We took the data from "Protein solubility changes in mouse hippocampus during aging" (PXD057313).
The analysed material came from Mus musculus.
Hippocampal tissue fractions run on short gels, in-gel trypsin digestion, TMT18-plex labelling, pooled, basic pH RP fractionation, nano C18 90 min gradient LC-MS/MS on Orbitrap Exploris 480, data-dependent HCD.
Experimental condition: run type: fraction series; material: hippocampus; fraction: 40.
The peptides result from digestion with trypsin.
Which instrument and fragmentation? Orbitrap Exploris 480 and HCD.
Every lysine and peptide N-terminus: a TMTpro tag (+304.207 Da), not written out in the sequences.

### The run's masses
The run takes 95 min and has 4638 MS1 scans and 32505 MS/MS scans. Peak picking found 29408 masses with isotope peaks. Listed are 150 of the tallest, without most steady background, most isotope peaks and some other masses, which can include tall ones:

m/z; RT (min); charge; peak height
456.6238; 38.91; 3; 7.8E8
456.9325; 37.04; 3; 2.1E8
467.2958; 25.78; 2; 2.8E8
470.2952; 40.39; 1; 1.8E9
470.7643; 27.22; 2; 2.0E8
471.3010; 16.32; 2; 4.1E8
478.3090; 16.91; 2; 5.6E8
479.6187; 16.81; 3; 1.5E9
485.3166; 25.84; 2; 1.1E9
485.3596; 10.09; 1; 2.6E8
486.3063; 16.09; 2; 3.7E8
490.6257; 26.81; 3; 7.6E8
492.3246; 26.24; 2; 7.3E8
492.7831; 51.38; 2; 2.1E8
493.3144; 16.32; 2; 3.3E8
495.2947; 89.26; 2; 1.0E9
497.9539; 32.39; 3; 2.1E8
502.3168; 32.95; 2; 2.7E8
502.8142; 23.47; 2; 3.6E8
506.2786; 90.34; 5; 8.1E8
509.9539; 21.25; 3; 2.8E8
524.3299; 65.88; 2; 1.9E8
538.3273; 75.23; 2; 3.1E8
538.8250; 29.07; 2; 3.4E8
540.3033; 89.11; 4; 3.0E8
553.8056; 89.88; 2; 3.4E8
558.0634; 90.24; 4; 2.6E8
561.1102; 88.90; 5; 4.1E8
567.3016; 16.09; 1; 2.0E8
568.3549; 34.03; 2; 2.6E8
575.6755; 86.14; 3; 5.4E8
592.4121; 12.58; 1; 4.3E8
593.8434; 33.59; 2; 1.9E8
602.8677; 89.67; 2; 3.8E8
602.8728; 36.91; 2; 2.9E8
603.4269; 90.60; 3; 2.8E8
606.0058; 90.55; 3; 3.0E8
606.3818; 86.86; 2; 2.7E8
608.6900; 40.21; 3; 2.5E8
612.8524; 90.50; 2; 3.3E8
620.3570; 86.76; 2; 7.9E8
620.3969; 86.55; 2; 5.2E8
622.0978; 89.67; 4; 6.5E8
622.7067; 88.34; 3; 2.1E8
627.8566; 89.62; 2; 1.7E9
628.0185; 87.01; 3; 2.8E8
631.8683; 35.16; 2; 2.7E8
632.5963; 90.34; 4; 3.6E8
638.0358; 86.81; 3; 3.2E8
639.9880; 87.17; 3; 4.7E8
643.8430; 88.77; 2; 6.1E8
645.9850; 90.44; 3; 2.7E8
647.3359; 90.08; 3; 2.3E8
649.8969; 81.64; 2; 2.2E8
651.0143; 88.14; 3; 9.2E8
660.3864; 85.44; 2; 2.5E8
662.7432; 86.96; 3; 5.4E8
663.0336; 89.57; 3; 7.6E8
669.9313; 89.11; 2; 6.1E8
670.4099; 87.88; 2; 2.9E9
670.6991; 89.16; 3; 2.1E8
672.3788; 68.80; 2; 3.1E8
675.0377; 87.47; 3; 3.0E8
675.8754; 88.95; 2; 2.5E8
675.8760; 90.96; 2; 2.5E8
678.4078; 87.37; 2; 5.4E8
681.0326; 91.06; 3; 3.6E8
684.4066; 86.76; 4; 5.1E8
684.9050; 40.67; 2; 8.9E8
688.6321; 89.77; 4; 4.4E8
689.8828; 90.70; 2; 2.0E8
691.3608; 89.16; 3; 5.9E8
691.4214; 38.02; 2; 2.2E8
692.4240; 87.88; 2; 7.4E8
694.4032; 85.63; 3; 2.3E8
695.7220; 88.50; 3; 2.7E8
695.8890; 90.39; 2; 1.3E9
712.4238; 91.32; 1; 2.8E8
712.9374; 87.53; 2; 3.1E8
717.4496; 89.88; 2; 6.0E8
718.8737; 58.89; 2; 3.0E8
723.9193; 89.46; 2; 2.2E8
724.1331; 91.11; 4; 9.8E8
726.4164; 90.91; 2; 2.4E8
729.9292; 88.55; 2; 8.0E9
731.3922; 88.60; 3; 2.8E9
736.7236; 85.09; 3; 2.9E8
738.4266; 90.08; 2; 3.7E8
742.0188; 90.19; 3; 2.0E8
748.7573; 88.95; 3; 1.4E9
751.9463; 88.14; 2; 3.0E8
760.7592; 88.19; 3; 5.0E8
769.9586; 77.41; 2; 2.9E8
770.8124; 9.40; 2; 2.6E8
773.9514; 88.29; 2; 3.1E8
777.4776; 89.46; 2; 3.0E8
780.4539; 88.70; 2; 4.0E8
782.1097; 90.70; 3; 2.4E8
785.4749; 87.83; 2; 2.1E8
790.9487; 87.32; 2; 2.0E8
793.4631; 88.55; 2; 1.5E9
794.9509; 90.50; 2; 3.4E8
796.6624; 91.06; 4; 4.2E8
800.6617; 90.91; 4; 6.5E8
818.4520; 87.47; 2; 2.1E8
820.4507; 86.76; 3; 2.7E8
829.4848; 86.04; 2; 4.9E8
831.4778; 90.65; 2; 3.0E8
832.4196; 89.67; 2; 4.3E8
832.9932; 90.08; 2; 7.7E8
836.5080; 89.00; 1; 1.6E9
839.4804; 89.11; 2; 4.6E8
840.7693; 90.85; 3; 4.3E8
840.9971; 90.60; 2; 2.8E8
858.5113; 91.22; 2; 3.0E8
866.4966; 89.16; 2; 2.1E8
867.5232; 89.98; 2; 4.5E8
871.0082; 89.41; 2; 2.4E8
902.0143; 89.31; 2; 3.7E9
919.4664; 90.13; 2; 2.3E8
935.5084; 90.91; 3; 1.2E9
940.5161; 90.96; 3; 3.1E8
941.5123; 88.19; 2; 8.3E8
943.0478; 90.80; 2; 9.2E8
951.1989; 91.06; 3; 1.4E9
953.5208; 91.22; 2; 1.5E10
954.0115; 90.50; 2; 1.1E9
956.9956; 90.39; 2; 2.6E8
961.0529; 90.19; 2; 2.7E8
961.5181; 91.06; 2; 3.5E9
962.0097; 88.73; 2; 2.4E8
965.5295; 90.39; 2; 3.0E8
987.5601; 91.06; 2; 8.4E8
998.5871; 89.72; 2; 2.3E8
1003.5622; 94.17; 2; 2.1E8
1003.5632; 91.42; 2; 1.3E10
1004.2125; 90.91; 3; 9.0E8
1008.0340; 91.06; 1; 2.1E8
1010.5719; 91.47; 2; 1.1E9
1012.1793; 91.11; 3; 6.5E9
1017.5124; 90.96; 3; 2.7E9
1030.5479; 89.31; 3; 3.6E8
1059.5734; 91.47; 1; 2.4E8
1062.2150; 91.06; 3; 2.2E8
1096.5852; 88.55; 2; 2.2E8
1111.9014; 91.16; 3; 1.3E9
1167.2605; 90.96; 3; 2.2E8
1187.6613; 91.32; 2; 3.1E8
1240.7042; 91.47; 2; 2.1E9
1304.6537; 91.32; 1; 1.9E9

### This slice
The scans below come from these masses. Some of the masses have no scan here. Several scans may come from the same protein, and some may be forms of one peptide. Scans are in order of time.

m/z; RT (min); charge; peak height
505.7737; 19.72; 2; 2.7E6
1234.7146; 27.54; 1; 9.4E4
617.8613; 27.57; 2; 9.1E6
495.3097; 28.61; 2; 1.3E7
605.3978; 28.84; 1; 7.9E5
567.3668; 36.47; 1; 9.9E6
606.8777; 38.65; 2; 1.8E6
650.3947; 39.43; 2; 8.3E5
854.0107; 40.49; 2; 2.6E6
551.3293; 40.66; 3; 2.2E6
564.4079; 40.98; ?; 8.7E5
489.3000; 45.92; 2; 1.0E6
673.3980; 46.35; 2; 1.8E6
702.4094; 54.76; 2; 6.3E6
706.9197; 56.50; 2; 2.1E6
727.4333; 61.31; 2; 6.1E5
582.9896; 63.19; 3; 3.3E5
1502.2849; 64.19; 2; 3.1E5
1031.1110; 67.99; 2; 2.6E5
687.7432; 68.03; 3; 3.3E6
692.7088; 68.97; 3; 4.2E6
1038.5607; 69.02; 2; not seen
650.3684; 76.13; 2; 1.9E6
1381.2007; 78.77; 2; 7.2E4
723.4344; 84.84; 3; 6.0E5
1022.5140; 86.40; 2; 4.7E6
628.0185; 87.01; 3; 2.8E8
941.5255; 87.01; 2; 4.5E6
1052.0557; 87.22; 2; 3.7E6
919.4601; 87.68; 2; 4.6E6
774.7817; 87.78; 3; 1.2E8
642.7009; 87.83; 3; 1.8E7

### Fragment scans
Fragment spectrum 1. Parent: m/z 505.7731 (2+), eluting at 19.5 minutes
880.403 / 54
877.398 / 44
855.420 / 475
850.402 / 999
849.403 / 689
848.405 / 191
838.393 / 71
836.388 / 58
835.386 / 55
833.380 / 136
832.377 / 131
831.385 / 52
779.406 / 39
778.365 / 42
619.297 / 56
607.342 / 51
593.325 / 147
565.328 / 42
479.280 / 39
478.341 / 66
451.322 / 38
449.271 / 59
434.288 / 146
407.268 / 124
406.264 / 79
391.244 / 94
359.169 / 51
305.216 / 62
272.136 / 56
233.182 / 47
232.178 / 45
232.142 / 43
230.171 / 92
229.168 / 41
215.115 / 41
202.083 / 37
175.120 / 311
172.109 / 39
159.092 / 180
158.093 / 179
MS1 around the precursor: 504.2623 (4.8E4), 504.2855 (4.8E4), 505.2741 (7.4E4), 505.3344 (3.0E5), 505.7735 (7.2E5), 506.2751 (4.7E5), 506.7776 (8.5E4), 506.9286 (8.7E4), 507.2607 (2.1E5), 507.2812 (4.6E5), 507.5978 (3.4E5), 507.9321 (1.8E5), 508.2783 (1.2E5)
Likeliest peptide: SGWSGGR - confident, 98%
Source protein: ATP-dependent RNA helicase DDX50 (Ddx50, Q99MJ9)
Explained peaks:
* 175.120 = y1
* 232.142 = y2
* 619.297 = y6
* 449.271 = b2
* 779.406 = b5
* 158.093 = y1-NH3
* 215.115 = y2-NH3
* 272.136 = y3-NH3
* 359.169 = y4-NH3
* 202.083 = int. SGG
* 159.092 = immonium W
* 305.216 = cleaved tag

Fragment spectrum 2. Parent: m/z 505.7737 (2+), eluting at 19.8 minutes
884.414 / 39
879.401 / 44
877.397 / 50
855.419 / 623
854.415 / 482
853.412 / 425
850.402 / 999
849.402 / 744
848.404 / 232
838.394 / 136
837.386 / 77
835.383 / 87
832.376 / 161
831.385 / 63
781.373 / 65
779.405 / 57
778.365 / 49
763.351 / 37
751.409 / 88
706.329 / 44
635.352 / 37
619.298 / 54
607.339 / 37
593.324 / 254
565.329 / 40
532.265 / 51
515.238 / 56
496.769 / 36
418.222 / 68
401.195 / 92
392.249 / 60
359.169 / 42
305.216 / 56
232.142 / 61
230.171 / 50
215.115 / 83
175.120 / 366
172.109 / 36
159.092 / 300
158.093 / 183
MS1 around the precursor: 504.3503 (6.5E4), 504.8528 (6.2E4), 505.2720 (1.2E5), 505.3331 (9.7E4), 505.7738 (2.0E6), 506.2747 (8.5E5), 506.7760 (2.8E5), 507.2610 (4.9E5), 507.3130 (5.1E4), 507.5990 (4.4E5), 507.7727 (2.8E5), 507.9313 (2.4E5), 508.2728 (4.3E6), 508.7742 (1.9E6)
Same precursor as scan 1 and at about the same time. Recurring here: scan 1's b5, y1, y2 and y6.
Likeliest peptide: SGWSGGR - fairly confident, 90%
Source protein: ATP-dependent RNA helicase DDX50 (Ddx50, Q99MJ9)
Explained peaks:
* 175.120 = y1
* 232.142 = y2
* 619.298 = y6
* 392.249 = b1
* 635.352 = b3
* 779.405 = b5
* 158.093 = y1-NH3
* 215.115 = y2-NH3
* 359.169 = y4-NH3
* 751.409 = a5
* 496.769 = p-H2O²⁺
* 159.092 = immonium W
* 305.216 = cleaved tag

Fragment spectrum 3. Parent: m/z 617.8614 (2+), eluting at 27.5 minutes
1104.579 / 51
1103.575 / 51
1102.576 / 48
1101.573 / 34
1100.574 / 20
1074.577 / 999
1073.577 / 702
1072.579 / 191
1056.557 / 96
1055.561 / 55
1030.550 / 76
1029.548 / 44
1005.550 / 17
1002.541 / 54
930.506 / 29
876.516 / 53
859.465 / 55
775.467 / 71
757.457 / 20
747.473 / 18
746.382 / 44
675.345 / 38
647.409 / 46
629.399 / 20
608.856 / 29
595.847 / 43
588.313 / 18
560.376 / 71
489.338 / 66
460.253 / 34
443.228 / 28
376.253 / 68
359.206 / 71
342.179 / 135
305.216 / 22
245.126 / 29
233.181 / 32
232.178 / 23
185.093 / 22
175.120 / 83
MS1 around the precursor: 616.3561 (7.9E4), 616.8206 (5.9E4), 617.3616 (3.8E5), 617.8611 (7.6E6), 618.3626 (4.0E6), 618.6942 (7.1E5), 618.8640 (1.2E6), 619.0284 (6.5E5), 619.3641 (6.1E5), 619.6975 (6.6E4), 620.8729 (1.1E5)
Likeliest peptide: ALASQTPSR - confident, 99%
Source protein: SH3 and multiple ankyrin repeat domains protein 3 (Shank3, Q4ACU6)
Explained peaks:
* 175.120 = y1
* 359.206 = y3
* 460.253 = y4
* 588.313 = y5
* 675.345 = y6
* 746.382 = y7
* 859.465 = y8
* 376.253 = b1
* 489.338 = b2
* 560.376 = b3
* 647.409 = b4
* 775.467 = b5
* 876.516 = b6
* 245.126 = y2-NH3
* 342.179 = y3-NH3
* 443.228 = y4-NH3
* 629.399 = b4-H2O
* 757.457 = b5-H2O
* 747.473 = a5
* 608.856 = p-H2O²⁺
* 305.216 = cleaved tag

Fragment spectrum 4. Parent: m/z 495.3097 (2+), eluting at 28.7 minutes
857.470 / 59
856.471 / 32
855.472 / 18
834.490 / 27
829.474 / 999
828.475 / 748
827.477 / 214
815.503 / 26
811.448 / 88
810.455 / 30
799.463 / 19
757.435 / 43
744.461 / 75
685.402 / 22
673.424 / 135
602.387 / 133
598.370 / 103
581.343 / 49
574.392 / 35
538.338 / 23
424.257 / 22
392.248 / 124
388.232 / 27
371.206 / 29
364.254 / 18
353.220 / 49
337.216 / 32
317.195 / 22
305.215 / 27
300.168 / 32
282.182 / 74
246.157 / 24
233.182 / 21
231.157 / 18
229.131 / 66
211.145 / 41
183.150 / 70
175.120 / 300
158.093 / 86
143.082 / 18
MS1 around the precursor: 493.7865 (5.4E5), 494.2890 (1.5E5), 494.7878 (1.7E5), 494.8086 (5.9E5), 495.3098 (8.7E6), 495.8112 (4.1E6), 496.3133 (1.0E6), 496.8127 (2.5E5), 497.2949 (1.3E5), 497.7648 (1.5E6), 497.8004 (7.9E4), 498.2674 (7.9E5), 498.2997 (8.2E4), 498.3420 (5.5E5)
Likeliest peptide: SPIAAAR - confident, 99%
Source protein: SH3 and multiple ankyrin repeat domains protein 3 (Shank3, Q4ACU6)
Explained peaks:
* 175.120 = y1
* 246.157 = y2
* 317.195 = y3
* 388.232 = y4
* 598.370 = y6
* 392.248 = b1
* 602.387 = b3
* 673.424 = b4
* 744.461 = b5
* 815.503 = b6
* 158.093 = y1-NH3
* 229.131 = y2-NH3
* 300.168 = y3-NH3
* 371.206 = y4-NH3
* 581.343 = y6-NH3
* 364.254 = a1
* 574.392 = a3
* 282.182 = int. PIA
* 353.220 = int. PIAA
* 424.257 = int. PIAAA
* 305.215 = cleaved tag

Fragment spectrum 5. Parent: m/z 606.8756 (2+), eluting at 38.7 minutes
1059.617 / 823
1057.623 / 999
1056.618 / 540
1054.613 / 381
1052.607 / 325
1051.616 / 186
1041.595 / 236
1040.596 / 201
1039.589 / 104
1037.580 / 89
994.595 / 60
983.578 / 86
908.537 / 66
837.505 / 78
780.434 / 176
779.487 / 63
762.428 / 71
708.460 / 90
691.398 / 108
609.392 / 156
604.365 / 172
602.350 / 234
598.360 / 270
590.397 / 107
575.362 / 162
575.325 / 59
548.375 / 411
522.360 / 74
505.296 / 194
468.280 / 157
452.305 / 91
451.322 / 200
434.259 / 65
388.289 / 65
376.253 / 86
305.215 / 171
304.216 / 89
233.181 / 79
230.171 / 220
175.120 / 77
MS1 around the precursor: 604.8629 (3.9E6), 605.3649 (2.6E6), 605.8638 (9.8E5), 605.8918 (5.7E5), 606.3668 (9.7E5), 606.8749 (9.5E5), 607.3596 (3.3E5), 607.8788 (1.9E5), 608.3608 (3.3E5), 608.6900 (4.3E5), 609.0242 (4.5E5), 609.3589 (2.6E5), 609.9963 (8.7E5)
Likeliest peptide: EAVLHALR - fairly confident, 90%
Source protein: Ribosome assembly protein METTL17, mitochondrial (Mettl17, Q3U2U7)
Explained peaks:
* 175.120 = y1
* 609.392 = y5
* 708.460 = y6
* 779.487 = y7
* 434.259 = b1
* 505.296 = b2
* 604.365 = b3
* 598.360 = p-NH3²⁺
* 305.215 = cleaved tag

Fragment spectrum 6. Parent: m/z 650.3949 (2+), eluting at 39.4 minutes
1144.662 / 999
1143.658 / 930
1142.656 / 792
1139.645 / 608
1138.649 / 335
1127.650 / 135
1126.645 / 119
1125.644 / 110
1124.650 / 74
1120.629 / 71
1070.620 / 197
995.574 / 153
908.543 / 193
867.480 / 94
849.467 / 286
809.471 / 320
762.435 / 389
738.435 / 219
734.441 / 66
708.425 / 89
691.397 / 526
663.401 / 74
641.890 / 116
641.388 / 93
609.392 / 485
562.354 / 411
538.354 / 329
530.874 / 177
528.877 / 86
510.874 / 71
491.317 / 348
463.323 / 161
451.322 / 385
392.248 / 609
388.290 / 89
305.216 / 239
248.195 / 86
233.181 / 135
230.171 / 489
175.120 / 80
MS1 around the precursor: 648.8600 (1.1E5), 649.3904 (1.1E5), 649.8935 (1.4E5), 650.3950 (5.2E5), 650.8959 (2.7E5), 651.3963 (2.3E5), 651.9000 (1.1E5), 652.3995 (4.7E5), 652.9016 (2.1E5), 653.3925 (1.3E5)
Likeliest peptide: SLGEASK - tentative, 50%; else SIGEASK - tentative, 45%
Source protein: Spectrin beta chain, non-erythrocytic 1 (Sptbn1, Q62261) (or a close relative)
Explained peaks (first sequence):
* 451.322 = y1
* 538.354 = y2
* 609.392 = y3
* 738.435 = y4
* 908.543 = y6
* 392.248 = b1
* 562.354 = b3
* 691.397 = b4
* 762.435 = b5
* 849.467 = b6
* 663.401 = a4
* 734.441 = a5
* 641.388 = p-H2O²⁺
* 305.216 = cleaved tag
* 641.890 = p-H2O²⁺ iso1

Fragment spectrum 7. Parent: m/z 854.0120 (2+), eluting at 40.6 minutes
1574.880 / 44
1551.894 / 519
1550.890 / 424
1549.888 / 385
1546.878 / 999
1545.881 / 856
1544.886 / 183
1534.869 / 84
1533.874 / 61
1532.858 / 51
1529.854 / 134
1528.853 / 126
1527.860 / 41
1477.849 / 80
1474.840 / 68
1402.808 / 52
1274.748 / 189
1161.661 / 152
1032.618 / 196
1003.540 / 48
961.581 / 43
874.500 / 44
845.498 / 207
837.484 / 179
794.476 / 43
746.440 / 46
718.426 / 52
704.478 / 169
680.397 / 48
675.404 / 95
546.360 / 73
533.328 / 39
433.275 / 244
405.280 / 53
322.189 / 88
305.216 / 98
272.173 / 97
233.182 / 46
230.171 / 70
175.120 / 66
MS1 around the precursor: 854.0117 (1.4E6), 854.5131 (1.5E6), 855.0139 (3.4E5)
Likeliest peptide: QIEAQEKPR - confident, 99%
Source protein: Spectrin beta chain, non-erythrocytic 1 (Sptbn1, Q62261)
Explained peaks:
* 175.120 = y1
* 272.173 = y2
* 704.478 = y3
* 961.581 = y5
* 1032.618 = y6
* 1161.661 = y7
* 1274.748 = y8
* 433.275 = b1
* 546.360 = b2
* 675.404 = b3
* 746.440 = b4
* 874.500 = b5
* 1003.540 = b6
* 718.426 = b7²⁺
* 405.280 = a1
* 845.498 = p-NH3²⁺
* 305.216 = cleaved tag

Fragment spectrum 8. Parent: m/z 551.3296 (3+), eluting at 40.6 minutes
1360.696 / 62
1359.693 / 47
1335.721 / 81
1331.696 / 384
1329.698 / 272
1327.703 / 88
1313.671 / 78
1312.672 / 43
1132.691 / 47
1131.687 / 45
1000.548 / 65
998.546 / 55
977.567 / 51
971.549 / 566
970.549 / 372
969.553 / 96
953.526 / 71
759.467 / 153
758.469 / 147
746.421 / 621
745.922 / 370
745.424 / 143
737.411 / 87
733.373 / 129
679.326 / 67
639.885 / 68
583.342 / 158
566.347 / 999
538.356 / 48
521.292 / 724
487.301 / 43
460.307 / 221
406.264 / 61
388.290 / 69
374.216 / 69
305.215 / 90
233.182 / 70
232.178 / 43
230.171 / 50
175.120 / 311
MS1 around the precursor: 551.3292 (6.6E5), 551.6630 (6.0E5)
Likeliest peptide: TDPDKIAQR - confident, 99%
Source protein: Pleckstrin homology domain-containing family A member 6 (Plekha6, Q7TQG1)
Explained peaks:
* 175.120 = y1
* 374.216 = y3
* 487.301 = y4
* 460.307 = y5²⁺
* 1131.687 = y7
* 566.347 = y7²⁺
* 406.264 = b1
* 521.292 = b2
* 733.373 = b4
* 583.342 = b5²⁺
* 639.885 = b6²⁺
* 305.215 = cleaved tag
* 1132.691 = y7 iso1

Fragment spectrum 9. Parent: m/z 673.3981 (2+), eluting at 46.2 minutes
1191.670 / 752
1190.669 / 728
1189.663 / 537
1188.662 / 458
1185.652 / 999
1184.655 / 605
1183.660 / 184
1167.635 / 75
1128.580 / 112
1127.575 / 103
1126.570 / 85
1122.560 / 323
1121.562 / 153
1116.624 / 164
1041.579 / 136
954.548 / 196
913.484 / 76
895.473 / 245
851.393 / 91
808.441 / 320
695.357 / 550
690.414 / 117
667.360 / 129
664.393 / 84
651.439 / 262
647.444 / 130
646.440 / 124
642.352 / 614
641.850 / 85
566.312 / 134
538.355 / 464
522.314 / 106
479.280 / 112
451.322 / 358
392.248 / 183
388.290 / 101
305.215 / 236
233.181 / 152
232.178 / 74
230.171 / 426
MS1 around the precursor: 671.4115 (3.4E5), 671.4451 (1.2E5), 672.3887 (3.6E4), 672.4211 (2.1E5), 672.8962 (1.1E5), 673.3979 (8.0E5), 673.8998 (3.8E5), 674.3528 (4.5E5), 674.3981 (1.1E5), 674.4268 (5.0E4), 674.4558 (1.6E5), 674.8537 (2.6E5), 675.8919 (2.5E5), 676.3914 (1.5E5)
Likeliest peptide: SSSELSK - confident, 99%
Source protein: Sodium channel protein type 8 subunit alpha (Scn8a, Q9WTU3)
Explained peaks:
* 451.322 = y1
* 538.355 = y2
* 651.439 = y3
* 954.548 = y6
* 392.248 = b1
* 479.280 = b2
* 566.312 = b3
* 695.357 = b4
* 808.441 = b5
* 895.473 = b6
* 667.360 = a4
* 664.393 = p-H2O²⁺
* 305.215 = cleaved tag

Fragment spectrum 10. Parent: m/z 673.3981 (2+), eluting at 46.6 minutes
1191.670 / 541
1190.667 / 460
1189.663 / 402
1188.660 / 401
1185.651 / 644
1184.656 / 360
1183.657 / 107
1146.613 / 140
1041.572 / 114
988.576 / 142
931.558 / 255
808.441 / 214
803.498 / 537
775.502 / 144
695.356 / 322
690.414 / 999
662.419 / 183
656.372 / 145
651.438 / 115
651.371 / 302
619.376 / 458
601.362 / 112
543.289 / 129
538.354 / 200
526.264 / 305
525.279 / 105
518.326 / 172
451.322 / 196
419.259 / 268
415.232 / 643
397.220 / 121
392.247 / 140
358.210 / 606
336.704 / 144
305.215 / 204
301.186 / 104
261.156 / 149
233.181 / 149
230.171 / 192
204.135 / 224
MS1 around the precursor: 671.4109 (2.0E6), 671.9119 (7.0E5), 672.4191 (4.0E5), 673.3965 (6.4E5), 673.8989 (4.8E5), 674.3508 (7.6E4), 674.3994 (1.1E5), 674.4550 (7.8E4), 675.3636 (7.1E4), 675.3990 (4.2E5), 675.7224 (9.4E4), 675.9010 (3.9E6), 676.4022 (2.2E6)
The same precursor as scan 9 and at about the same time. Shared peaks include scan 9's b1, b4, b5, y1, y2 and y3.
Likeliest peptide: SSSELSK - fairly confident, 85%
Source protein: Sodium channel protein type 8 subunit alpha (Scn8a, Q9WTU3)
Explained peaks:
* 451.322 = y1
* 538.354 = y2
* 651.438 = y3
* 392.247 = b1
* 695.356 = b4
* 808.441 = b5
* 305.215 = cleaved tag

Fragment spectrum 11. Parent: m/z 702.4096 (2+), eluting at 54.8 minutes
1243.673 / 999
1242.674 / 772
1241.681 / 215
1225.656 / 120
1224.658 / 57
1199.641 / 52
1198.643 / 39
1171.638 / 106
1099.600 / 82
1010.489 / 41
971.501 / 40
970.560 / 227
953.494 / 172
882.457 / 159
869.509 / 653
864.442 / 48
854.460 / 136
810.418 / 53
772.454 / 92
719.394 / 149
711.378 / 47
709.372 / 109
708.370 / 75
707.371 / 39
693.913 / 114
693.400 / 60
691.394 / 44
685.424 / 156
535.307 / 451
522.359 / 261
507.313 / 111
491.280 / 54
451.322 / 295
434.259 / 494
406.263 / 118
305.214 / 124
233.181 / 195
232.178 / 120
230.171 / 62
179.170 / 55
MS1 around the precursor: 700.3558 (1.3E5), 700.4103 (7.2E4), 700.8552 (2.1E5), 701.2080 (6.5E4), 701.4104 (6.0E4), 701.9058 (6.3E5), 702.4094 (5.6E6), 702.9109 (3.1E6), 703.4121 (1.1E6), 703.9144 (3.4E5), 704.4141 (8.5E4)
Likeliest peptide: ETPSYAK - confident, 99%
Source protein: SH3 and multiple ankyrin repeat domains protein 3 (Shank3, Q4ACU6)
Explained peaks:
* 451.322 = y1
* 522.359 = y2
* 685.424 = y3
* 772.454 = y4
* 869.509 = y5
* 970.560 = y6
* 434.259 = b1
* 535.307 = b2
* 719.394 = b4
* 882.457 = b5
* 953.494 = b6
* 864.442 = b5-H2O
* 406.263 = a1
* 507.313 = a2
* 691.394 = a4
* 854.460 = a5
* 693.400 = p-H2O²⁺
* 305.214 = cleaved tag

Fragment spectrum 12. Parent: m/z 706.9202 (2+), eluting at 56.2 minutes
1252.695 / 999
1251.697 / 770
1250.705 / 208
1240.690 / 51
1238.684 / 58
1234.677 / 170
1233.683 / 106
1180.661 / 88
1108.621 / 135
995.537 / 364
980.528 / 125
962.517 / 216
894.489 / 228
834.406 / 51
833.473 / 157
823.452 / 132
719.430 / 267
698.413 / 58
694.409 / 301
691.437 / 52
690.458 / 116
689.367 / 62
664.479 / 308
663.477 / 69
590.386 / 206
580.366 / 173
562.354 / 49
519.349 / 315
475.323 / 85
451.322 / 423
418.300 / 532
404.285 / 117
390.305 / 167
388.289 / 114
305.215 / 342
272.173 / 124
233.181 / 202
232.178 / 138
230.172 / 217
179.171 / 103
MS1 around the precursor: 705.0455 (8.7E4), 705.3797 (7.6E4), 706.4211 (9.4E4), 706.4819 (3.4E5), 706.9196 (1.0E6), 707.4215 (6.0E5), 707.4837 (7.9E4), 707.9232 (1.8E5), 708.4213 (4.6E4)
Likeliest peptide: LTAENEK - confident, 99%
Source protein: Serine/threonine-protein kinase MRCK beta (Cdc42bpb, Q7TT50) (or a close relative)
Explained peaks:
* 451.322 = y1
* 580.366 = y2
* 694.409 = y3
* 823.452 = y4
* 894.489 = y5
* 995.537 = y6
* 418.300 = b1
* 519.349 = b2
* 590.386 = b3
* 719.430 = b4
* 833.473 = b5
* 962.517 = b6
* 562.354 = y2-H2O
* 390.305 = a1
* 691.437 = a4
* 305.215 = cleaved tag

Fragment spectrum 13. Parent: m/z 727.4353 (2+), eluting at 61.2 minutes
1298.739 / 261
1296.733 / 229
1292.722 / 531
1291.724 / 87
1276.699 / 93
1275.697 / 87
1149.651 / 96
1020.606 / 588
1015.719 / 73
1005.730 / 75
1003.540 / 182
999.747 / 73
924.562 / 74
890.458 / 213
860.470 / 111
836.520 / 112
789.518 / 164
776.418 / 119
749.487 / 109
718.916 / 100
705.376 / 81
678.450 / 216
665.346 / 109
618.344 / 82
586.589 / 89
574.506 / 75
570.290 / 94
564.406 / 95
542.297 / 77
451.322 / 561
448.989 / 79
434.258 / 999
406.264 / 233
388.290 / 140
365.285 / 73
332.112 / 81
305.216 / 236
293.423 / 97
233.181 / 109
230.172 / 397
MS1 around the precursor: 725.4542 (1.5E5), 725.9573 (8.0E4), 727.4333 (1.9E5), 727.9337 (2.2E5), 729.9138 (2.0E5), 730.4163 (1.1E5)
Likeliest peptide: EPSSANLK - confident, 99%
Source protein: Microtubule-associated serine/threonine-protein kinase 4 (Mast4, Q811L6)
Explained peaks:
* 451.322 = y1
* 564.406 = y2
* 678.450 = y3
* 749.487 = y4
* 836.520 = y5
* 1020.606 = y7
* 434.258 = b1
* 618.344 = b3
* 705.376 = b4
* 776.418 = b5
* 890.458 = b6
* 1003.540 = b7
* 406.264 = a1
* 718.916 = p-NH3²⁺
* 570.290 = int. PSSANL
* 305.216 = cleaved tag

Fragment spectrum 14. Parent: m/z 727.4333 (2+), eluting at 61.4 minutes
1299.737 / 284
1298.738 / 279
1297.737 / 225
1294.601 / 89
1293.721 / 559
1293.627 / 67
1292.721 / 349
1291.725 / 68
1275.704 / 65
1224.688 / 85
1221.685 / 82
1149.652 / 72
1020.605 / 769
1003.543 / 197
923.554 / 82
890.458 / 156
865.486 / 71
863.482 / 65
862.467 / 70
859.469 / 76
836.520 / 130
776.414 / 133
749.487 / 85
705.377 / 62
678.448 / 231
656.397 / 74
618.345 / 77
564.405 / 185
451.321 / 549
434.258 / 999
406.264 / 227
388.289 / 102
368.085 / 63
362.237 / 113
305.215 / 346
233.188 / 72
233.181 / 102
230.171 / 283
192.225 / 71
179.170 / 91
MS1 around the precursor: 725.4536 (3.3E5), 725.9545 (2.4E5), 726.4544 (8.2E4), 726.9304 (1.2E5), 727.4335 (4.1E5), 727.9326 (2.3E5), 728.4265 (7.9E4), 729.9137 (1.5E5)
Same precursor as scan 13 and at about the same time. The peaks in common include scan 13's b6, b7, y1, y2, y3, y4, y5 and y7.
Likeliest peptide: EPSSANLK - confident, 99%
Source protein: Microtubule-associated serine/threonine-protein kinase 4 (Mast4, Q811L6)
Explained peaks:
* 451.321 = y1
* 564.405 = y2
* 678.448 = y3
* 749.487 = y4
* 836.520 = y5
* 923.554 = y6
* 1020.605 = y7
* 434.258 = b1
* 618.345 = b3
* 705.377 = b4
* 776.414 = b5
* 890.458 = b6
* 1003.543 = b7
* 406.264 = a1
* 862.467 = a6
* 305.215 = cleaved tag

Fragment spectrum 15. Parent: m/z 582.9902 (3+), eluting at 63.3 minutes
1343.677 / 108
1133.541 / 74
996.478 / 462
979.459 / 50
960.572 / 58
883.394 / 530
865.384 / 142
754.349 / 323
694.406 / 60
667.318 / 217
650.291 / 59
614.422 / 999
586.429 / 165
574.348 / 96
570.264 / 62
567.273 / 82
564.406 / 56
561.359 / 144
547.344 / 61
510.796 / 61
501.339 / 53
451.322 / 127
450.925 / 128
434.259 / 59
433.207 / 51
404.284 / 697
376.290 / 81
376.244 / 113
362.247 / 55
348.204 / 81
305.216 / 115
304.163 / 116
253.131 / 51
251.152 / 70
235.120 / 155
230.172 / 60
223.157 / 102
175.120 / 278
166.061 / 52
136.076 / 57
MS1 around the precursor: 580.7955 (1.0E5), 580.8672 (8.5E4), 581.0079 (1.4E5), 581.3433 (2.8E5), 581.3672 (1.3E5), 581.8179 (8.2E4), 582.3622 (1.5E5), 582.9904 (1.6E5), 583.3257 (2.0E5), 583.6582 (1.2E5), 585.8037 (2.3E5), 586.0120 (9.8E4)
Likeliest peptide: VPLHLESPHEER - confident, 99%
Source protein: Diacylglycerol kinase eta (Dgkh, D3YXJ0)
Explained peaks:
* 175.120 = y1
* 304.163 = y2
* 433.207 = y3
* 570.264 = y4
* 667.318 = y5
* 754.349 = y6
* 883.394 = y7
* 996.478 = y8
* 1133.541 = y9
* 567.273 = y9²⁺
* 1343.677 = y11
* 404.284 = b1
* 501.339 = b2
* 614.422 = b3
* 376.244 = b4²⁺
* 650.291 = y5-NH3
* 865.384 = y7-H2O
* 979.459 = y8-NH3
* 376.290 = a1
* 586.429 = a3
* 223.157 = int. LH-CO
* 235.120 = int. PH
* 251.152 = int. LH
* 348.204 = int. PLH
* 305.216 = cleaved tag

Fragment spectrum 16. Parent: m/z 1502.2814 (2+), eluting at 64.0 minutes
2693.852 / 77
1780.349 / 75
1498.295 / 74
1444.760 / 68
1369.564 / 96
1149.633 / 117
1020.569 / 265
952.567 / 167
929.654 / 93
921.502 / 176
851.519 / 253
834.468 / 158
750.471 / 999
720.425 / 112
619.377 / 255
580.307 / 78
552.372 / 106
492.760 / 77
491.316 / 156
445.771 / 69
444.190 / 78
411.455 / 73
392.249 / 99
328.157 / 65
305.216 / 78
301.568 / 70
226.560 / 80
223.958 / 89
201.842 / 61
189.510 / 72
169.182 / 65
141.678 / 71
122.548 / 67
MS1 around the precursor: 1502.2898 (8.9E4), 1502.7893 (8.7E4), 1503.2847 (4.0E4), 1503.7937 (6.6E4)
Likeliest peptide: SVQTNSVQNQGSSSQNTTTPTTK - confident, 99%
Source protein: Inverted formin-2 (Inf2, Q0GNC1)
Explained peaks:
* 552.372 = y2
* 750.471 = y4
* 851.519 = y5
* 952.567 = y6
* 392.249 = b1
* 491.316 = b2
* 619.377 = b3
* 720.425 = b4
* 834.468 = b5
* 921.502 = b6
* 1020.569 = b7
* 305.216 = cleaved tag

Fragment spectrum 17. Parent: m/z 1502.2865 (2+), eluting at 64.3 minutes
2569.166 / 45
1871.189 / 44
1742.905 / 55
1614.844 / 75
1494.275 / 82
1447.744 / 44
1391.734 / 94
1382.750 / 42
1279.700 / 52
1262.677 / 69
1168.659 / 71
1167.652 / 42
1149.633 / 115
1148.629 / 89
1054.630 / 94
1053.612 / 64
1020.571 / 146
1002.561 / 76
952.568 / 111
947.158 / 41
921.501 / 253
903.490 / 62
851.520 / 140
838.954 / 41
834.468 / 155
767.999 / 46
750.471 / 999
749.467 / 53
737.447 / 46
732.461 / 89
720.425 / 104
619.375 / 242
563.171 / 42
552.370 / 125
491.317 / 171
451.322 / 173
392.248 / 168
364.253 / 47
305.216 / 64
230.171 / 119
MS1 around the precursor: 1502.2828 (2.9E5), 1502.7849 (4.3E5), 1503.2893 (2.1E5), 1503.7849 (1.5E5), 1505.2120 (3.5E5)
Same precursor as scan 16 and at about the same time. Recurring here: scan 16's b4, b5, b6, b7, y2, y4, y5 and y6.
Likeliest peptide: SVQTNSVQNQGSSSQNTTTPTTK - confident, 99%
Source protein: Inverted formin-2 (Inf2, Q0GNC1)
Explained peaks:
* 451.322 = y1
* 552.370 = y2
* 750.471 = y4
* 851.520 = y5
* 952.568 = y6
* 1053.612 = y7
* 1167.652 = y8
* 1382.750 = y10
* 392.248 = b1
* 491.317 = b2
* 619.375 = b3
* 720.425 = b4
* 834.468 = b5
* 921.501 = b6
* 1020.571 = b7
* 1148.629 = b8
* 1262.677 = b9
* 1447.744 = b11
* 732.461 = y4-H2O
* 903.490 = b6-H2O
* 1002.561 = b7-H2O
* 364.253 = a1
* 305.216 = cleaved tag
* 1149.633 = b8 iso1

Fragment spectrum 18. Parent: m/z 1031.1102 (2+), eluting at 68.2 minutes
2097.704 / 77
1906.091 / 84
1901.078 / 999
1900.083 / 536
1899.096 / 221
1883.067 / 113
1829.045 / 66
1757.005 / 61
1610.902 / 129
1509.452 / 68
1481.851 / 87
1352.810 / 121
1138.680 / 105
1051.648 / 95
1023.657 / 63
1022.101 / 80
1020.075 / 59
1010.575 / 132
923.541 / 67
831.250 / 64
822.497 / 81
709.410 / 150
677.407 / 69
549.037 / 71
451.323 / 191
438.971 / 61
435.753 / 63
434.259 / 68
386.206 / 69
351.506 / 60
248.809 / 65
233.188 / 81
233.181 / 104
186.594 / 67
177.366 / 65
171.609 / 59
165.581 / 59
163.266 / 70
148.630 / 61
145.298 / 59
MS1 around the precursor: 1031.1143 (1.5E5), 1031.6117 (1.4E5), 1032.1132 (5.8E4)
Likeliest peptide: EANKSTIEEK - confident, 99%
Source protein: Regulator of G-protein signaling 20 (Rgs20, Q9QZB1)
Explained peaks:
* 451.323 = y1
* 709.410 = y3
* 822.497 = y4
* 923.541 = y5
* 1010.575 = y6
* 434.259 = b1
* 1051.648 = b4
* 1138.680 = b5
* 1352.810 = b7
* 1481.851 = b8
* 1610.902 = b9
* 1023.657 = a4
* 1022.101 = p-H2O²⁺

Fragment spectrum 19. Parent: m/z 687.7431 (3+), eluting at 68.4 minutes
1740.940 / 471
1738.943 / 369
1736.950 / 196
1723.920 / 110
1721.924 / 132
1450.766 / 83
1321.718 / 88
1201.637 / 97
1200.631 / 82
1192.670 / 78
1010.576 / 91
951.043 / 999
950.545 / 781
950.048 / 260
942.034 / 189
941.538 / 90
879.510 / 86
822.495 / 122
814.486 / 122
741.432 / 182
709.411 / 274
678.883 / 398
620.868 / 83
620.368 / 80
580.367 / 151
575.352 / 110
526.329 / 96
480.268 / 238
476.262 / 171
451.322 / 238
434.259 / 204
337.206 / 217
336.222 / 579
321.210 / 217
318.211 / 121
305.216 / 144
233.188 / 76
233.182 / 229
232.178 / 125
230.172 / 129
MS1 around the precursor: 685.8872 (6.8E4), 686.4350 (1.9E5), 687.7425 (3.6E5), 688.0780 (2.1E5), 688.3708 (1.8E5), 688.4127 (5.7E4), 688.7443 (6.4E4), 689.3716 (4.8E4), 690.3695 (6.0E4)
Same neutral mass as scan 18, in a different charge state and at about the same time. The peaks in common include that scan's b1, y1, y3, y4 and y6.
Likeliest peptide: EANKSTIEEK - confident, 99%
Source protein: Regulator of G-protein signaling 20 (Rgs20, Q9QZB1)
Explained peaks:
* 451.322 = y1
* 580.367 = y2
* 709.411 = y3
* 822.495 = y4
* 1010.576 = y6
* 814.486 = y9²⁺
* 434.259 = b1
* 526.329 = b4²⁺
* 620.368 = b6²⁺
* 741.432 = b8²⁺
* 305.216 = cleaved tag
* 620.868 = b6²⁺ iso1

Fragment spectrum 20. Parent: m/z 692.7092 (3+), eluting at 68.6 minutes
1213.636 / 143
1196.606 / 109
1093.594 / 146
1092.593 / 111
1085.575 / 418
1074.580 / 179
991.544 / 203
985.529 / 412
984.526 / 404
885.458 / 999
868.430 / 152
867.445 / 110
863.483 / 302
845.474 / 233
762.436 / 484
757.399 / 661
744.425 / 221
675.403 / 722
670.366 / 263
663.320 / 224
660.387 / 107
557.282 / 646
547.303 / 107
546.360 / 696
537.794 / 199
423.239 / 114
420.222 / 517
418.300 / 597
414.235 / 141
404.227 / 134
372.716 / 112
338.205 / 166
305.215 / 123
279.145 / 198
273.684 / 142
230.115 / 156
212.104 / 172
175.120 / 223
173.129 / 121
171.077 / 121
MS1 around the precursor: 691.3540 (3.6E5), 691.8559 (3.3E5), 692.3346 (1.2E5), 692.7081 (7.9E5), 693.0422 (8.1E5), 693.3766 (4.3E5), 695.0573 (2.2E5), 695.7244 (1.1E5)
Likeliest peptide: LQESTQTVQSLHGSTR - confident, 99%
Source protein: Serine/threonine-protein kinase MRCK beta (Cdc42bpb, Q7TT50)
Explained peaks:
* 175.120 = y1
* 420.222 = y4
* 557.282 = y5
* 279.145 = y5²⁺
* 670.366 = y6
* 757.399 = y7
* 885.458 = y8
* 984.526 = y9
* 1085.575 = y10
* 1213.636 = y11
* 418.300 = b1
* 546.360 = b2
* 675.403 = b3
* 762.436 = b4
* 863.483 = b5
* 991.544 = b6
* 1092.593 = b7
* 867.445 = y8-H2O
* 868.430 = y8-NH3
* 1196.606 = y11-NH3
* 744.425 = b4-H2O
* 845.474 = b5-H2O
* 1074.580 = b7-H2O
* 212.104 = int. TQ-H2O
* 230.115 = int. TQ
* 305.215 = cleaved tag
* 985.529 = y9 iso1
* 1093.594 = b7 iso1

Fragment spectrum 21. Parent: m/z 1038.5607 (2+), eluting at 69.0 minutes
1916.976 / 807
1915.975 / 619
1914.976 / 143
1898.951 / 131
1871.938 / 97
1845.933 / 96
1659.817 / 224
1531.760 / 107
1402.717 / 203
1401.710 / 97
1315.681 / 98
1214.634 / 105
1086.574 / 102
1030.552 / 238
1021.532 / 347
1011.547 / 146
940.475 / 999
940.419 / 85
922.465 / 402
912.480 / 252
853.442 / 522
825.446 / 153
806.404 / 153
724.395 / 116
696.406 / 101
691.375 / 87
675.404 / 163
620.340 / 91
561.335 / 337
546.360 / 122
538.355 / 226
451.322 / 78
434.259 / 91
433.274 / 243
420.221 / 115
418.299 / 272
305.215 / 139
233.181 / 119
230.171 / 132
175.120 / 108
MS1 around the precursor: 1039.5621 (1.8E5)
The same neutral mass as scan 20, in a different charge state and at about the same time. Recurring here: scan 20's b1, b2, b3, y1 and y4.
Likeliest peptide: LQESTQTVQSLHGSTR - fairly confident, 90%
Source protein: Serine/threonine-protein kinase MRCK beta (Cdc42bpb, Q7TT50)
Explained peaks:
* 175.120 = y1
* 420.221 = y4
* 1401.710 = y13
* 418.299 = b1
* 546.360 = b2
* 675.404 = b3
* 305.215 = cleaved tag

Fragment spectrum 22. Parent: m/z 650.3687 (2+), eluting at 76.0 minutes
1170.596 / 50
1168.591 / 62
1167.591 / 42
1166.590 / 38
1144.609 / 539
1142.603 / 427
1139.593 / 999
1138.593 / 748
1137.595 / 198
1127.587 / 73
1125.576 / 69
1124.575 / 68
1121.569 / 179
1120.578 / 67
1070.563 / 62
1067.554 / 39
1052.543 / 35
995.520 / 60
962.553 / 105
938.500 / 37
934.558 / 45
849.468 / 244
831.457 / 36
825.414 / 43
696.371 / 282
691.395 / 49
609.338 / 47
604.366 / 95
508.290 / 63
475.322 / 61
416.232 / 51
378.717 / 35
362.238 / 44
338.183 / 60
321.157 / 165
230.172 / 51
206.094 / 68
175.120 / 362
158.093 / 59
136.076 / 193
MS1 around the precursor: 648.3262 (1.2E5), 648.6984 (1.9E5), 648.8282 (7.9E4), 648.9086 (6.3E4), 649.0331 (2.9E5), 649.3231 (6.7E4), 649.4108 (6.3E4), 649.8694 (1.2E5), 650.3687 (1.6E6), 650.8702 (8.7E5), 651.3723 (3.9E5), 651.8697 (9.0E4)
Likeliest peptide: GLESTGIYR - confident, 99%
Source protein: Rho GTPase-activating protein 23 (Arhgap23, Q69ZH9)
Explained peaks:
* 175.120 = y1
* 338.183 = y2
* 508.290 = y4
* 609.338 = y5
* 696.371 = y6
* 825.414 = y7
* 938.500 = y8
* 362.238 = b1
* 475.322 = b2
* 604.366 = b3
* 691.395 = b4
* 849.468 = b6
* 962.553 = b7
* 158.093 = y1-NH3
* 321.157 = y2-NH3
* 831.457 = b6-H2O
* 934.558 = a7
* 136.076 = immonium Y

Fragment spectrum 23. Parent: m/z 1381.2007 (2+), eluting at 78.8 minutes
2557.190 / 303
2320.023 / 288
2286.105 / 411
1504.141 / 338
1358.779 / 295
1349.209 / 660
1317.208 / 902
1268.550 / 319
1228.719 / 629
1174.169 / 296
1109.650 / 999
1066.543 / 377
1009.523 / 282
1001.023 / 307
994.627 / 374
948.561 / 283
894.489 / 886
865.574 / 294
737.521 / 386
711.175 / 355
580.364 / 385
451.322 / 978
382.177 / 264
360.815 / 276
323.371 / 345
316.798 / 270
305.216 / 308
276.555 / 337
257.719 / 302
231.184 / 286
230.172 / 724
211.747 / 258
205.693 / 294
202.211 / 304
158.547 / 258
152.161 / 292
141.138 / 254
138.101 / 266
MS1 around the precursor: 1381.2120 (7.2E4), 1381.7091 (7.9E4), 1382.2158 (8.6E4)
Likeliest peptide: KQEDFM(+15.99)TTM(+15.99)DANEEK - confident, 99%
Source protein: Spectrin beta chain, non-erythrocytic 1 (Sptbn1, Q62261)
Explained peaks:
* 451.322 = y1
* 580.364 = y2
* 894.489 = y5
* 1009.523 = y6
* 737.521 = b1
* 865.574 = b2
* 994.627 = b3
* 1109.650 = b4
* 1349.209 = p-CH4SO²⁺
* 305.216 = cleaved tag

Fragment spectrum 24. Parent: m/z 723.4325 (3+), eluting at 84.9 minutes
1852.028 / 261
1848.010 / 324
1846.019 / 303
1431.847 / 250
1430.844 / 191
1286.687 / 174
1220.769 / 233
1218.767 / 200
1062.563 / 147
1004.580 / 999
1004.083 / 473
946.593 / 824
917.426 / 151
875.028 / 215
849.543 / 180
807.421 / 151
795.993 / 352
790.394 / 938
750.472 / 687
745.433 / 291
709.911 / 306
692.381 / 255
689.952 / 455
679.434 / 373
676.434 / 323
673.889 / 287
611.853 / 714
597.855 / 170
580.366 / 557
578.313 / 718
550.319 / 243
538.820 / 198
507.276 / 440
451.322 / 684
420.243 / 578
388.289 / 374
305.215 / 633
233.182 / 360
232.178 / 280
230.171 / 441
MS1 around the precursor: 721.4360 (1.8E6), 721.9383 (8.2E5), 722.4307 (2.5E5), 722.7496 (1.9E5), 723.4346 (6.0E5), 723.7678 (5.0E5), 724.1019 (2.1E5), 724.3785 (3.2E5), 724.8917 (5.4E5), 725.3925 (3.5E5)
Likeliest peptide: DSAPDKPVAVEK - confident, 99%
Source protein: Histone-lysine N-methyltransferase EHMT1 (Ehmt1, Q5DW34)
Explained peaks:
* 451.322 = y1
* 580.366 = y2
* 679.434 = y3
* 750.472 = y4
* 849.543 = y5
* 946.593 = y6
* 689.952 = y7²⁺
* 795.993 = y9²⁺
* 875.028 = y11²⁺
* 420.243 = b1
* 507.276 = b2
* 578.313 = b3
* 790.394 = b5
* 611.853 = b6²⁺
* 709.911 = b8²⁺
* 745.433 = b9²⁺
* 550.319 = a3
* 305.215 = cleaved tag

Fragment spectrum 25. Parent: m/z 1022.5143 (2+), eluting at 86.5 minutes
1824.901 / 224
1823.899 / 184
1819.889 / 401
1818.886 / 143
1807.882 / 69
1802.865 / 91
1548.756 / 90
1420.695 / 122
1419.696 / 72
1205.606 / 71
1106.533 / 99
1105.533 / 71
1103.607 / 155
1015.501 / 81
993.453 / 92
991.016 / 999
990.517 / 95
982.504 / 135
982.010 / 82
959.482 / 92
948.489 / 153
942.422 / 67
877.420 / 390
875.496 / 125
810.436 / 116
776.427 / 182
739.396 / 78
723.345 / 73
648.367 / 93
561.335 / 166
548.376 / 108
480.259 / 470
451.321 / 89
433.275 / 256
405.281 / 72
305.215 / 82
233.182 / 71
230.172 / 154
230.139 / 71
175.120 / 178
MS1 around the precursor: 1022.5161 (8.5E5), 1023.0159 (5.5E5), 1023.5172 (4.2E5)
Likeliest peptide: QQSQVLDAM(+15.99)QDSFAR - confident, 99%
Source protein: Clusterin (Clu, Q06890)
Explained peaks:
* 175.120 = y1
* 480.259 = y4
* 723.345 = y6
* 433.275 = b1
* 561.335 = b2
* 648.367 = b3
* 776.427 = b4
* 875.496 = b5
* 1103.607 = b7
* 877.420 = y8-CH4SO
* 1105.533 = y10-CH4SO
* 1419.696 = y13-CH4SO
* 405.281 = a1
* 990.517 = p-CH4SO²⁺
* 305.215 = cleaved tag
* 1420.695 = y13-CH4SO iso1

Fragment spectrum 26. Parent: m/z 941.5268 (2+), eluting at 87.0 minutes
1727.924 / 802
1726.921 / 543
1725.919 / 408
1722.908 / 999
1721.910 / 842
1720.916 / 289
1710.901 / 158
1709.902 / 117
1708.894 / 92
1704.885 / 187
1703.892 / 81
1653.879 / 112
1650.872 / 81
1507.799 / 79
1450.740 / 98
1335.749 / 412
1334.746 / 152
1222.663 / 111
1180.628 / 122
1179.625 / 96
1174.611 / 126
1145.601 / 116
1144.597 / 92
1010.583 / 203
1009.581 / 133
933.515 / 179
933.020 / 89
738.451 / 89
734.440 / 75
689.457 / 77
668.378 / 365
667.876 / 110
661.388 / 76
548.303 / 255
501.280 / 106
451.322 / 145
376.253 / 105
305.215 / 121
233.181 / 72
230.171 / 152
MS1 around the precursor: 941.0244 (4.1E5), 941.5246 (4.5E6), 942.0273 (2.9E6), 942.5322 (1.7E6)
Likeliest peptide: AGDLPDRDTWK - fairly confident, 90%
Source protein: Sodium- and chloride-dependent GABA transporter 1 (Slc6a1, P31648)
Explained peaks:
* 451.322 = y1
* 738.451 = y3
* 1009.581 = y5
* 1334.746 = y8
* 667.876 = y8²⁺
* 376.253 = b1
* 548.303 = b3
* 661.388 = b4
* 1144.597 = b8
* 305.215 = cleaved tag
* 1145.601 = b8 iso1

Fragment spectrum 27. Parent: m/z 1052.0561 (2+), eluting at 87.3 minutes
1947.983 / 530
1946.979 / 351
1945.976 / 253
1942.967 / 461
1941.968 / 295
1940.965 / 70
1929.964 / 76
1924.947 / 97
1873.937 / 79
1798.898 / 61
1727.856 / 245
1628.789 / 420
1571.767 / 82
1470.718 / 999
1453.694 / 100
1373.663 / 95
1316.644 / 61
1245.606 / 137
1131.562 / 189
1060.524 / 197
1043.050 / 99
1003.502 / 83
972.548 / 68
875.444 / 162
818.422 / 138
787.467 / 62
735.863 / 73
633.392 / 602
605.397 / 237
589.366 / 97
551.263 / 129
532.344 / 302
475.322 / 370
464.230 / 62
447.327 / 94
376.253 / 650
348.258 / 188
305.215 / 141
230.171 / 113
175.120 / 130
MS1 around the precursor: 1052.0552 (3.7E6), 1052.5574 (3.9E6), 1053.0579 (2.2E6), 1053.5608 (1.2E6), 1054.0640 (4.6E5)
Likeliest peptide: AVGTPGANAGGAGPGISAMSR - confident, 99%
Source protein: Protein PRRC2A (Prrc2a, Q7TSC1)
Explained peaks:
* 175.120 = y1
* 464.230 = y4
* 551.263 = y5
* 818.422 = y8
* 875.444 = y9
* 1003.502 = y11
* 1060.524 = y12
* 1131.562 = y13
* 1245.606 = y14
* 1316.644 = y15
* 1373.663 = y16
* 1470.718 = y17
* 735.863 = y17²⁺
* 1571.767 = y18
* 1628.789 = y19
* 1727.856 = y20
* 376.253 = b1
* 475.322 = b2
* 532.344 = b3
* 633.392 = b4
* 787.467 = b6
* 972.548 = b8
* 1453.694 = y17-NH3
* 348.258 = a1
* 447.327 = a2
* 605.397 = a4
* 1043.050 = p-H2O²⁺
* 305.215 = cleaved tag

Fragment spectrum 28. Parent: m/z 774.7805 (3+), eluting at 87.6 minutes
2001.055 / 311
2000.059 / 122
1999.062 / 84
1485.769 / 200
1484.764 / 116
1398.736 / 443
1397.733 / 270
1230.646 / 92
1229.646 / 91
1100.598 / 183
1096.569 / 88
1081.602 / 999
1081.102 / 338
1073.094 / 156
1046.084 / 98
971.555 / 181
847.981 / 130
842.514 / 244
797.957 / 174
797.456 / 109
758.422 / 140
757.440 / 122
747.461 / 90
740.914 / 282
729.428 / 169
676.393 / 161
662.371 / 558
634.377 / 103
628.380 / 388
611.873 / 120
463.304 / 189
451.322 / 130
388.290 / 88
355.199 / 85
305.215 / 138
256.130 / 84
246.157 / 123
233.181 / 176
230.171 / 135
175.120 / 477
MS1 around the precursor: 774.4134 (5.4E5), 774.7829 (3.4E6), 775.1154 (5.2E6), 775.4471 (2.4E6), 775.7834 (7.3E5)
Likeliest peptide: TKSPAEEELTPSAVVR - confident, 99%
Source protein: Pleckstrin homology domain-containing family A member 6 (Plekha6, Q7TQG1)
Explained peaks:
* 175.120 = y1
* 628.380 = y6
* 729.428 = y7
* 842.514 = y8
* 971.555 = y9
* 1100.598 = y10
* 1229.646 = y11
* 1397.733 = y13
* 1484.764 = y14
* 463.304 = b3²⁺
* 611.873 = b6²⁺
* 676.393 = b7²⁺
* 740.914 = b8²⁺
* 797.456 = b9²⁺
* 847.981 = b10²⁺
* 256.130 = int. SPA
* 355.199 = int. PSAV
* 305.215 = cleaved tag
* 797.957 = b9²⁺ iso1
* 1230.646 = y11 iso1
* 1398.736 = y13 iso1
* 1485.769 = y14 iso1

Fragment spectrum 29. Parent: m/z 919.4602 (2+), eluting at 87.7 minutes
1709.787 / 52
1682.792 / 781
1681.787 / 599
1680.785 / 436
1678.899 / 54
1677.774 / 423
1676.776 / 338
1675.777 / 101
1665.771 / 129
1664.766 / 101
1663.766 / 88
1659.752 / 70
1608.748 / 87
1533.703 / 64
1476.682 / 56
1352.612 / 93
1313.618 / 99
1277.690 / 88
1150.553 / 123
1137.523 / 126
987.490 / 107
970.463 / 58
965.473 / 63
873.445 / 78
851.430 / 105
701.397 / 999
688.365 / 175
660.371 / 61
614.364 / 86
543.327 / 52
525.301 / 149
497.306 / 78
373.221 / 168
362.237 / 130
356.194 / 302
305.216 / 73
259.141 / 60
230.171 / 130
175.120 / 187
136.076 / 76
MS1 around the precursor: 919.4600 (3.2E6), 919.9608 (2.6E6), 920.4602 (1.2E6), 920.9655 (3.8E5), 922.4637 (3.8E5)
Likeliest peptide: GYYYNGDSAGLPTR - confident, 99%
Source protein: Ubiquitin-like modifier-activating enzyme ATG7 (Atg7, Q9D906)
Explained peaks:
* 175.120 = y1
* 373.221 = y3
* 543.327 = y5
* 614.364 = y6
* 701.397 = y7
* 873.445 = y9
* 987.490 = y10
* 1150.553 = y11
* 1313.618 = y12
* 1476.682 = y13
* 362.237 = b1
* 525.301 = b2
* 688.365 = b3
* 851.430 = b4
* 965.473 = b5
* 1137.523 = b7
* 1352.612 = b10
* 259.141 = y2-NH3
* 356.194 = y3-NH3
* 970.463 = y10-NH3
* 497.306 = a2
* 660.371 = a3
* 136.076 = immonium Y
* 305.216 = cleaved tag

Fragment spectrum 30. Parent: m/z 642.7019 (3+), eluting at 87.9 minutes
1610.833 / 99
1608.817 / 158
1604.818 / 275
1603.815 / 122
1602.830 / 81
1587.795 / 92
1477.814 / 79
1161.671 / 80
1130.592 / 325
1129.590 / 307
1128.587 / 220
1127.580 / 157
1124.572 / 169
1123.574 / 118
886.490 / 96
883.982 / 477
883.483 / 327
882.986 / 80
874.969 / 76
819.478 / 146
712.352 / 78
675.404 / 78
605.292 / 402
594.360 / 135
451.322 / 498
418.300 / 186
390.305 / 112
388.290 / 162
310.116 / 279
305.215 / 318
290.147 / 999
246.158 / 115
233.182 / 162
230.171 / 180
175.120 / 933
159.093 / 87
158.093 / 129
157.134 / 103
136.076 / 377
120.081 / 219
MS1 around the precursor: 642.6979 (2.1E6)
Likeliest peptide: IQEKVDSIDDR - confident, 99%
Source protein: Spectrin beta chain, non-erythrocytic 1 (Sptbn1, Q62261)
Explained peaks:
* 175.120 = y1
* 290.147 = y2
* 605.292 = y5
* 418.300 = b1
* 675.404 = b3
* 158.093 = y1-NH3
* 390.305 = a1
* 305.215 = cleaved tag

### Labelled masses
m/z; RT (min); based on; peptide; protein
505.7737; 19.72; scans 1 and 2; SGWSGGR; Ddx50
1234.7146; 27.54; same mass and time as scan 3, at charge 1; ALASQTPSR; Shank3
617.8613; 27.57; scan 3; ALASQTPSR; Shank3
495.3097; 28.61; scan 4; SPIAAAR; Shank3
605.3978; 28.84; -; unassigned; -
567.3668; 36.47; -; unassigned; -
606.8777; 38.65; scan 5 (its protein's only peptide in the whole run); EAVLHALR; Mettl17 (rests on one peptide)
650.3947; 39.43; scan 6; SLGEASK (I or L uncertain); Sptbn1 (or a close relative)
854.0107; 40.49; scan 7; QIEAQEKPR; Sptbn1
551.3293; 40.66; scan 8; TDPDKIAQR; Plekha6
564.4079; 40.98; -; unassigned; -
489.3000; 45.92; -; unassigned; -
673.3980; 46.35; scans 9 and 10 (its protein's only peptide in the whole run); SSSELSK; Scn8a (rests on one peptide)
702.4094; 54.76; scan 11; ETPSYAK; Shank3
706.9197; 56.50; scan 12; LTAENEK; Cdc42bpb (or a close relative)
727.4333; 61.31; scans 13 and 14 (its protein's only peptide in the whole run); EPSSANLK; Mast4 (rests on one peptide)
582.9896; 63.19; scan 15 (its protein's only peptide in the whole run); VPLHLESPHEER; Dgkh (rests on one peptide)
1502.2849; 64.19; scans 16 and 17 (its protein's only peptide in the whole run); SVQTNSVQNQGSSSQNTTTPTTK; Inf2 (rests on one peptide)
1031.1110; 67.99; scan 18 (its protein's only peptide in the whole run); EANKSTIEEK; Rgs20 (rests on one peptide)
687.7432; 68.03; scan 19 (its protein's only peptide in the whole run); EANKSTIEEK; Rgs20 (rests on one peptide)
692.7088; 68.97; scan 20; LQESTQTVQSLHGSTR; Cdc42bpb
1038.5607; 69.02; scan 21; LQESTQTVQSLHGSTR; Cdc42bpb
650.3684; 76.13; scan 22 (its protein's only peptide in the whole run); GLESTGIYR; Arhgap23 (rests on one peptide)
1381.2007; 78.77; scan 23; KQEDFM(+15.99)TTM(+15.99)DANEEK; Sptbn1
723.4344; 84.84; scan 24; DSAPDKPVAVEK; Ehmt1
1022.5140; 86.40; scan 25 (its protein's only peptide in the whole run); QQSQVLDAM(+15.99)QDSFAR; Clu (rests on one peptide)
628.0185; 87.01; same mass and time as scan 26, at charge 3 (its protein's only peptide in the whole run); AGDLPDRDTWK; Slc6a1 (rests on one peptide)
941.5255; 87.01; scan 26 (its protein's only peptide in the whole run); AGDLPDRDTWK; Slc6a1 (rests on one peptide)
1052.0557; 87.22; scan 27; AVGTPGANAGGAGPGISAMSR; Prrc2a
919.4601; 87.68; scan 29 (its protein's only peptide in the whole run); GYYYNGDSAGLPTR; Atg7 (rests on one peptide)
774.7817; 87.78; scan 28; TKSPAEEELTPSAVVR; Plekha6
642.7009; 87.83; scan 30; IQEKVDSIDDR; Sptbn1

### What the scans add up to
- Scans 3, 4 and 11: 3 peptides of SH3 and multiple ankyrin repeat domains protein 3 (Shank3, Q4ACU6). These scans cover residues 348-354, 1119-1127 and 1529-1535 of its 1730 residues.
- Scans 6, 7, 23 and 30: 4 peptides of Spectrin beta chain, non-erythrocytic 1 (Sptbn1, Q62261). These scans cover residues 1057-1063, 1210-1224, 1246-1256 and 1933-1941 of its 2363 residues. 1 of the peptides could also come from a close relative.
- Scans 8 and 28: 2 peptides of Pleckstrin homology domain-containing family A member 6 (Plekha6, Q7TQG1). These scans cover residues 303-311 and 899-914 of its 1173 residues.
- Scans 12, 20 and 21: 2 peptides of Serine/threonine-protein kinase MRCK beta (Cdc42bpb, Q7TT50). These scans cover residues 461-476 and 776-782 of its 1713 residues. 1 of the peptides could also come from a close relative.